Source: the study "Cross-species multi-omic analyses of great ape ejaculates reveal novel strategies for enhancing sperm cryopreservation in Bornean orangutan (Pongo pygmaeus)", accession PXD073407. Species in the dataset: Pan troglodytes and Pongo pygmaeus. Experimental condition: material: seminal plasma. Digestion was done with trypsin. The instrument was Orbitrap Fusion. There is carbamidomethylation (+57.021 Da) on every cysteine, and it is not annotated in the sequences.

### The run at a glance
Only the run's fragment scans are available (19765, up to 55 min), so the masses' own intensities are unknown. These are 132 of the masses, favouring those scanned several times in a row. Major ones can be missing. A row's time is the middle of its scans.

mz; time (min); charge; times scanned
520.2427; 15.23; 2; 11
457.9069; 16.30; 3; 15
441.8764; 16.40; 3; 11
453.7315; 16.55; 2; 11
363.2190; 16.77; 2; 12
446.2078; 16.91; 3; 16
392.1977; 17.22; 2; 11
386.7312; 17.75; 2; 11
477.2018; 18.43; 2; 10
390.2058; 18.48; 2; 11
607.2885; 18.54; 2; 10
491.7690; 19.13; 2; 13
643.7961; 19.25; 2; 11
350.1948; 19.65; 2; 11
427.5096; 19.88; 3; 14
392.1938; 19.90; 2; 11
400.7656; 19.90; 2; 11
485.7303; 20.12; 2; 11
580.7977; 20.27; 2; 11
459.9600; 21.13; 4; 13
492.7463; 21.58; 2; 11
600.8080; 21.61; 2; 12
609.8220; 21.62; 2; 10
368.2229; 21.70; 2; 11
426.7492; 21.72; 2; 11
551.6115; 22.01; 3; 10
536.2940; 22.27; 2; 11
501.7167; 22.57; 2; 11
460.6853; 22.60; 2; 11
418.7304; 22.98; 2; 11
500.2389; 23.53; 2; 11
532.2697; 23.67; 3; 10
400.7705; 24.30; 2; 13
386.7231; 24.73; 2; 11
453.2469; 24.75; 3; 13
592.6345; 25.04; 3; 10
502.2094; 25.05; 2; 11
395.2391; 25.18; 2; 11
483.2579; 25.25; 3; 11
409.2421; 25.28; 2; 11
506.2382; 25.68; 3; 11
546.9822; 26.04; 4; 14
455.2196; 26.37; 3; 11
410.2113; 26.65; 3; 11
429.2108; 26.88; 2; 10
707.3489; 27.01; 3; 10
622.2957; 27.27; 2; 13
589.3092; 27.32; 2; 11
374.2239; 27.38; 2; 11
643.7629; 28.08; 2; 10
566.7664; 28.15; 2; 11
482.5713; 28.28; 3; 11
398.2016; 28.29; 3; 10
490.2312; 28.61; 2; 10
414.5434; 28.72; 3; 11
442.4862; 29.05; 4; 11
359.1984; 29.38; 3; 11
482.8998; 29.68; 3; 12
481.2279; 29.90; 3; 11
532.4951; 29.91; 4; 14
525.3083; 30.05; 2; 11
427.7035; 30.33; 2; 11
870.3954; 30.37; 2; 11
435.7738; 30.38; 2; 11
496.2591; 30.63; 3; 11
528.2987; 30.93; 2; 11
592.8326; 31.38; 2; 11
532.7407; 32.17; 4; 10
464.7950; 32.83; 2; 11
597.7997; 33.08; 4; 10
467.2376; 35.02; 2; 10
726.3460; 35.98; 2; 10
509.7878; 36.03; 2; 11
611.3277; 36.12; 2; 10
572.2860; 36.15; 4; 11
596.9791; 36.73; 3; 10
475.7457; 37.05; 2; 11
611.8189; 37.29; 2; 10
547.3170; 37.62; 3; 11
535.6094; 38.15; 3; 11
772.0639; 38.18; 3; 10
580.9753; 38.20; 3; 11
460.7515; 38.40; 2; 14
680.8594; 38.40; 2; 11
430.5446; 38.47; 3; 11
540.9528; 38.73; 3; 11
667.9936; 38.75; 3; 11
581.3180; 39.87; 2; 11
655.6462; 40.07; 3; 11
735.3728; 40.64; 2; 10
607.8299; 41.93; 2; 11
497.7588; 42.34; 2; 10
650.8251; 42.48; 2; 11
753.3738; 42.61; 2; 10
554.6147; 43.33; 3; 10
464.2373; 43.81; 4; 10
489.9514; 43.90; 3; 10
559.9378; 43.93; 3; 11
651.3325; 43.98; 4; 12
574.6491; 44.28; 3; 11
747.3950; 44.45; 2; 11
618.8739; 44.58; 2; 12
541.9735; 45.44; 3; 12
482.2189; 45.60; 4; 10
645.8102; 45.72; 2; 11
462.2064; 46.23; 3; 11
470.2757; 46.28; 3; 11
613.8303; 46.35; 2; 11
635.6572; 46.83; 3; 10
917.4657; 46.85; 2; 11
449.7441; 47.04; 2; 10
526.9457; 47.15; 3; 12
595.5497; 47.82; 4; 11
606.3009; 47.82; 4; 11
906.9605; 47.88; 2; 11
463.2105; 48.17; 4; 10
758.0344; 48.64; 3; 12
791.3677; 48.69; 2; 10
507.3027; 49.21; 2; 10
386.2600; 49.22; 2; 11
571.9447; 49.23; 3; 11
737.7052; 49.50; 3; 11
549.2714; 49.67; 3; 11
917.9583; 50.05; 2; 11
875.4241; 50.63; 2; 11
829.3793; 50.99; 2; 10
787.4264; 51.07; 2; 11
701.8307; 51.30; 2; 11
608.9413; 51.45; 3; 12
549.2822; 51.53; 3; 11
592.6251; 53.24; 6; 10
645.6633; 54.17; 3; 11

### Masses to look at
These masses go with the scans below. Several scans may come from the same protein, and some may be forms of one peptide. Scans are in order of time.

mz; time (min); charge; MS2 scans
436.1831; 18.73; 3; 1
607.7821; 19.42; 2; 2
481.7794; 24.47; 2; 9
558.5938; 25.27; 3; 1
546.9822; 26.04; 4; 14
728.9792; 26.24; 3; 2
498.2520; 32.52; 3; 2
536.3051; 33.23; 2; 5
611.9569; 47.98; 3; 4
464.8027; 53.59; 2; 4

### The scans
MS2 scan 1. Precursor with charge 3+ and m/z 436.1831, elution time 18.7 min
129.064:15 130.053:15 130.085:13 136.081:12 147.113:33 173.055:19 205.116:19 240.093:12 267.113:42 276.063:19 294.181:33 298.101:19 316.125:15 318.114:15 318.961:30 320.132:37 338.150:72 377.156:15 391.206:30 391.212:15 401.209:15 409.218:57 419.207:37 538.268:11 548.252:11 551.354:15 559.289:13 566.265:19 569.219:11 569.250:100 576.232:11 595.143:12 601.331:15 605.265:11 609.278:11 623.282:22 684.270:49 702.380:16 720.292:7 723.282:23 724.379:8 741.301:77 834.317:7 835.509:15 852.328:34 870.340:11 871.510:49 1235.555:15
Peak annotations: y1-NH3 130.085, y1 147.113, b2 267.113, y2 294.181, b3-H2O 320.132, b3 338.150, y3-H2O 391.206, y3 409.218, b4-H2O 419.207, a5 538.268, b5-H2O 548.252, b5 566.265, y4 569.250, b6-H2O 605.265, b6 623.282, y5 684.270, b7-H2O 720.292, y6-H2O 723.282, y6 741.301, y7-H2O 852.328, y7 870.340
Candidate: EHAVEGDCDFK
ID confidence: almost certain, 99%
Protein: Alpha-2-HS-glycoprotein (E1U7Q6, Pongo pygmaeus)

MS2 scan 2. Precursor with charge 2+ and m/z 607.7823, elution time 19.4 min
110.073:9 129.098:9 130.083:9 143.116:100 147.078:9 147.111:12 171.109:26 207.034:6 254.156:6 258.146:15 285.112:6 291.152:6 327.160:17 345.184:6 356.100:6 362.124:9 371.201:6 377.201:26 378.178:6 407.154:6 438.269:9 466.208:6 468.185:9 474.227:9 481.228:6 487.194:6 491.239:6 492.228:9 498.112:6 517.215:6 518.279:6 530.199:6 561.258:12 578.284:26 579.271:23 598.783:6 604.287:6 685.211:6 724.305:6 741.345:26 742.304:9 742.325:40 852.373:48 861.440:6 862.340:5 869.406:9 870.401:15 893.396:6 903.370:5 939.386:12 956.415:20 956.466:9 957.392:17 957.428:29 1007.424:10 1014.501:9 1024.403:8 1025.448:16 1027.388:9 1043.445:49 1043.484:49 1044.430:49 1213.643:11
Peak annotations: -
Candidate: none found

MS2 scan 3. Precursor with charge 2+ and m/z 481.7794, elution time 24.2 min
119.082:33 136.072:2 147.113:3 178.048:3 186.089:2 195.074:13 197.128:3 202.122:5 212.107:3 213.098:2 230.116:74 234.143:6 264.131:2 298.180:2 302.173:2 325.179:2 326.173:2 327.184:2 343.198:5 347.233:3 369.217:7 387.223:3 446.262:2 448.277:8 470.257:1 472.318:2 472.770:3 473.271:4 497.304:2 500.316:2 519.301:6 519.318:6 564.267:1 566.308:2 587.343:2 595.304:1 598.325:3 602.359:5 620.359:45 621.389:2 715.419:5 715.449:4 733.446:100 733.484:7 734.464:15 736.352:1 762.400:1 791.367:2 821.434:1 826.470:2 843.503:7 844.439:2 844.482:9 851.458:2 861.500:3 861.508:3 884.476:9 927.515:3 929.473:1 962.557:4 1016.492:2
Peak annotations: y1 147.113, a2 202.122, b2-H2O 212.107, b2 230.116, y2 234.143, y6-NH3++ 302.173, b3-NH3 326.173, b3 343.198, y3 347.233, internal LTAT 387.223, y4 448.277, precursor-H2O++ 472.770, precursor-NH3++ 473.271, y5 519.318, b6-H2O 598.325, y6-H2O 602.359, y6 620.359, y7 733.446, y8-H2O 843.503, y8-NH3 844.482, y8 861.508, precursor 962.557
Candidate: TQLTATLSK
ID confidence: almost certain, 99%
Protein: Immunglobulin alpha heavy chain (A2NVA6, Pongo pygmaeus)

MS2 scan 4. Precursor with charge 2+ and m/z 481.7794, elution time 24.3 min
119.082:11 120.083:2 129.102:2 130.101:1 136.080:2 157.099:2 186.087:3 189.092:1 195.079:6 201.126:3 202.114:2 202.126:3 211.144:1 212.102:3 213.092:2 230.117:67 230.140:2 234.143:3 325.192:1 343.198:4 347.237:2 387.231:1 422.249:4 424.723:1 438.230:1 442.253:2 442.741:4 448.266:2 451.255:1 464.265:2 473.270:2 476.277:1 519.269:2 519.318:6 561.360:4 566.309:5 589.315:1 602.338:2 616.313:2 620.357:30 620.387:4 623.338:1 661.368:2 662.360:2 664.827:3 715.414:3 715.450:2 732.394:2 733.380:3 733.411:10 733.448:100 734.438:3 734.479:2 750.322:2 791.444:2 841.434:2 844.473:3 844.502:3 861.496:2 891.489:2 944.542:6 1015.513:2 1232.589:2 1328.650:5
The same precursor as scan 3 and at about the same time. The peaks in common include scan 3's b2, b3, y2, y5, y6, y7 and y8.
Peak annotations: y1-H2O 129.102, b2-H2O 212.102, b2 230.117, y2 234.143, b3-H2O 325.192, b3 343.198, y8-H2O++ 422.249, precursor-NH3++ 473.270, y5 519.318, y6 620.357, y7 733.448, y8-NH3 844.473, y8 861.496
Candidate: TQLTATLSK
ID confidence: almost certain, 99%
Protein: Immunglobulin alpha heavy chain (A2NVA6, Pongo pygmaeus)

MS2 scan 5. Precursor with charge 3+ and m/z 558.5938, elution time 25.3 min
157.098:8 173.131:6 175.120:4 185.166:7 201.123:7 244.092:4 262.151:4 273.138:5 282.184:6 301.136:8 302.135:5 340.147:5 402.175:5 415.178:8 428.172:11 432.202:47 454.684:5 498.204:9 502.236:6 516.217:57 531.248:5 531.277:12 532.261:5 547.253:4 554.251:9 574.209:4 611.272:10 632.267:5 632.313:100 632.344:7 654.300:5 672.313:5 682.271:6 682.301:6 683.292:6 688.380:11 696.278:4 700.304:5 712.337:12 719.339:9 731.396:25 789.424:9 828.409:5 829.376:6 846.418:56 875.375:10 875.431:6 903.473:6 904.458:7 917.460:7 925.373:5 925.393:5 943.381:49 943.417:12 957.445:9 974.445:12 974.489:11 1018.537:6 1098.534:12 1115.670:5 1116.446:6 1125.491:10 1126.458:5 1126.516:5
Peak annotations: y1 175.120, internal VT 201.123, internal QD 244.092, a2 273.138, b3 402.175, y3-NH3 415.178, y3 432.202, b4-H2O 498.204, b4 516.217, y9++ 531.248, y4 531.277, y5 632.313, a6 672.313, b6-H2O 682.301, b6 700.304, y6 731.396, y7-H2O 828.409, y7-NH3 829.376, y7 846.418, b8-H2O 925.373, b8 943.381, y8-NH3 957.445, y8 974.489, b10-H2O 1125.491, b10-NH3 1126.458
Candidate: HYTNPSQDVTVPCR
ID confidence: almost certain, 99%
Protein: Immunglobulin alpha heavy chain (A2NVA6, Pongo pygmaeus)

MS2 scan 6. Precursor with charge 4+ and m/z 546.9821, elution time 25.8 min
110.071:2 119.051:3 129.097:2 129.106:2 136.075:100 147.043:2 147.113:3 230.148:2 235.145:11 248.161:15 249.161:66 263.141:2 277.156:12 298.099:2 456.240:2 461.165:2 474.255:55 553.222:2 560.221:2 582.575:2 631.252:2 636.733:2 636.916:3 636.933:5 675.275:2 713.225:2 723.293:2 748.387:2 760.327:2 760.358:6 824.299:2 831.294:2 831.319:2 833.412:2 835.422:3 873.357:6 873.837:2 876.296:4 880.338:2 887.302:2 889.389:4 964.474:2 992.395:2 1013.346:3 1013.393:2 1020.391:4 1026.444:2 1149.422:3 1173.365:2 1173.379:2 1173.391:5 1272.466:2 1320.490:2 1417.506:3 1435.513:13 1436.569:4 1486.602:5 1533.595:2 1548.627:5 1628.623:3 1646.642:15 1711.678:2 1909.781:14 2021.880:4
Peak annotations: imm H 110.071, imm Y 136.075, y1 147.113, y2-H2O 230.148, internal YV-CO 235.145, y2 248.161, a2 249.161, internal YV 263.141, b2 277.156, internal CH 298.099, y4-H2O 456.240, internal CHY 461.165, y4 474.255, y14+++ 582.575, y15+++ 636.933, y11++ 675.275, y7 760.358, y14++ 873.357, y8 889.389, y9 1026.444, y12 1486.602, y13-H2O 1628.623, y13 1646.642, b13 1711.678, y16 2021.880
Candidate: YLYVCHYCHEGNDPETK
ID confidence: almost certain, 99%
Protein: CRISP1 isoform 2 (CRISP1, A0A6D2X370, Pan troglodytes)

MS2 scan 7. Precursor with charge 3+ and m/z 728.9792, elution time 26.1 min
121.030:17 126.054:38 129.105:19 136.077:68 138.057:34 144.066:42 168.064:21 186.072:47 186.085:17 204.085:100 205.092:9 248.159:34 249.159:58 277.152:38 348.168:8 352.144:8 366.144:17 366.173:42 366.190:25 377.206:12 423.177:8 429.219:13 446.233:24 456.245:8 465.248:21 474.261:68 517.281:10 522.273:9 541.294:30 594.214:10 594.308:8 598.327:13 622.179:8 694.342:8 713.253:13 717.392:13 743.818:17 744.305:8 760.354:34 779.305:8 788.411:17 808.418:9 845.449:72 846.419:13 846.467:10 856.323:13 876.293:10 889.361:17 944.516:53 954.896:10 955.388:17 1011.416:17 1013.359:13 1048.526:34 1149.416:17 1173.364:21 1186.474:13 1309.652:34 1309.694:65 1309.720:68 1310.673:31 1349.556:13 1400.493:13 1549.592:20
The same neutral mass as scan 6, in a different charge state and at about the same time. The peaks in common include scan 6's b2, y2, y4 and y7.
Peak annotations: imm Y 136.077, y2 248.159, a2 249.159, b2 277.152, y3 377.206, y4-H2O 456.245, y4 474.261, y12++ 743.818, y7 760.354, b13++ 856.323, y15++ 954.896, y16++ 1011.416, y10 1186.474, y11 1349.556
Candidate: YLYVCHYCHEGNDPETK
ID confidence: highly likely, 90%
Protein: CRISP1 isoform 2 (CRISP1, A0A6D2X370, Pan troglodytes)

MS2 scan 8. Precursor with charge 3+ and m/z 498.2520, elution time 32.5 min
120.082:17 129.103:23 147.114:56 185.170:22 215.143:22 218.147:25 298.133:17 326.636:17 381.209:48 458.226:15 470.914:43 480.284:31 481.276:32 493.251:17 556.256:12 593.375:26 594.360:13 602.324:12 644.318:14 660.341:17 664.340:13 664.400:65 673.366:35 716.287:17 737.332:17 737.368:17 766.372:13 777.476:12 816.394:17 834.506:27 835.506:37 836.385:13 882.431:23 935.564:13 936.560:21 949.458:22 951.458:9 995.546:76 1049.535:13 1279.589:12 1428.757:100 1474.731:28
Peak annotations: y1-H2O 129.103, y1 147.114, y2 218.147, y3 381.209, y4 480.284, y5 593.375, y6 664.400, y13++ 673.366, y7 777.476, y8 834.506, b9-CH4SO 836.385, y9 935.564
Candidate: M(ox)GDTHTGLALVYAK
ID confidence: almost certain, 99%
Protein: von Willebrand factor A domain-containing protein 1 (VWA1, K7DPX8, Pan troglodytes)

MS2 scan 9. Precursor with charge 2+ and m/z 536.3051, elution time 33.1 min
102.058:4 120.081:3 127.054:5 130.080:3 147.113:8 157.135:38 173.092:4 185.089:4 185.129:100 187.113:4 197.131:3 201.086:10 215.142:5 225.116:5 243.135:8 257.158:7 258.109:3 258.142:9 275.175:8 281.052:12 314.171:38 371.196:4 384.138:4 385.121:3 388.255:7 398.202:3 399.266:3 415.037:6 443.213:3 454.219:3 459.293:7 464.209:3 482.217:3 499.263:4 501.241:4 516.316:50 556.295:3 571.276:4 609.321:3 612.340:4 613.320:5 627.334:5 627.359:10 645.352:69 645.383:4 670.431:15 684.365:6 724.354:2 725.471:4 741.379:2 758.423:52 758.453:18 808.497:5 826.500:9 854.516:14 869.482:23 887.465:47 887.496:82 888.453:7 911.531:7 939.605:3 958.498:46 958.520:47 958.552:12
Peak annotations: y1 147.113, a2 157.135, internal AE-CO 173.092, b2 185.129, internal AE 201.086, internal EL 243.135, internal EGA 258.109, y2-NH3 258.142, y2 275.175, b3 314.171, internal LEGA 371.196, y3 388.255, internal AELE 443.213, y4 459.293, y5 516.316, b5 556.295, b6 613.320, y6-H2O 627.334, y6 645.352, b7 684.365, y7 758.453, y8-H2O 869.482, y8 887.496, y9 958.520
Candidate: LAELEGALQK
ID confidence: almost certain, 99%

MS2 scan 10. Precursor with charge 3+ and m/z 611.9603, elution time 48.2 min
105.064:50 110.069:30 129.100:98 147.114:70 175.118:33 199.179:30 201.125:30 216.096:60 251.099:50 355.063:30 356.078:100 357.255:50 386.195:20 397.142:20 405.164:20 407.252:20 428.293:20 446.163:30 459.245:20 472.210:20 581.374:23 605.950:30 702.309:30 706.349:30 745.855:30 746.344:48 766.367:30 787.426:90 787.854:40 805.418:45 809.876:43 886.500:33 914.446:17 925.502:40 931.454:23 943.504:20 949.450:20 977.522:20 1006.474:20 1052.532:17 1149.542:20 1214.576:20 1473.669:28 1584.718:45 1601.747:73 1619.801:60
Peak annotations: -
Candidate: unidentified

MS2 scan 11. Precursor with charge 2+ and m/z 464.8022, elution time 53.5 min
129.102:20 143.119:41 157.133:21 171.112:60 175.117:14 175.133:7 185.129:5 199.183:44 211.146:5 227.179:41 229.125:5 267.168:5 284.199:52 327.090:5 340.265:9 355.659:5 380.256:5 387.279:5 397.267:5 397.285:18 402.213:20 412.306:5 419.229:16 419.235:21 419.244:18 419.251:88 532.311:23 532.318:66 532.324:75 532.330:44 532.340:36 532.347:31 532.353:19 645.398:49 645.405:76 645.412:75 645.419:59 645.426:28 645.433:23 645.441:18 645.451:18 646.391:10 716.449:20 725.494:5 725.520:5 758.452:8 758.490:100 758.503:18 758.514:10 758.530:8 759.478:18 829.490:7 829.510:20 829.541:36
Peak annotations: a2 143.119, b2 171.112, y1 175.117, b3 284.199, b4 397.285, y3-NH3 402.213, y3 419.244, y4 532.324, y5 645.405, y6 758.490, y7 829.541
Candidate: VAIIIPFR
ID confidence: about even, 45%
Not ruled out: VAILIPFR - about even, 45%
Mass alone cannot separate the I and L versions.
Protein: Beta-1,4-galactosyltransferase (B4GALT1, K7BHK3, Pan troglodytes)

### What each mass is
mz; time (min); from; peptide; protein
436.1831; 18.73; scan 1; EHAVEGDCDFK; Alpha-2-HS-glycoprotein (E1U7Q6)
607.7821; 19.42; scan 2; no label; -
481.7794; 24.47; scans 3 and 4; TQLTATLSK; Immunglobulin alpha heavy chain (A2NVA6)
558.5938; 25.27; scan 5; HYTNPSQDVTVPCR; Immunglobulin alpha heavy chain (A2NVA6)
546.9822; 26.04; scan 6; YLYVCHYCHEGNDPETK; CRISP1
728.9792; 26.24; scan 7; YLYVCHYCHEGNDPETK; CRISP1
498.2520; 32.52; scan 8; M(ox)GDTHTGLALVYAK; VWA1
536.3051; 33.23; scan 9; LAELEGALQK; -
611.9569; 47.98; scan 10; no label; -
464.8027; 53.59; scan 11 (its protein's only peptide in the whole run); VAIIIPFR (I or L uncertain); B4GALT1 (rests on one peptide)

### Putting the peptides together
- Scans 3, 4 and 5: 2 peptides of Immunglobulin alpha heavy chain (A2NVA6, Pongo pygmaeus). These scans cover residues 88-101 and 210-218 of its 350 residues.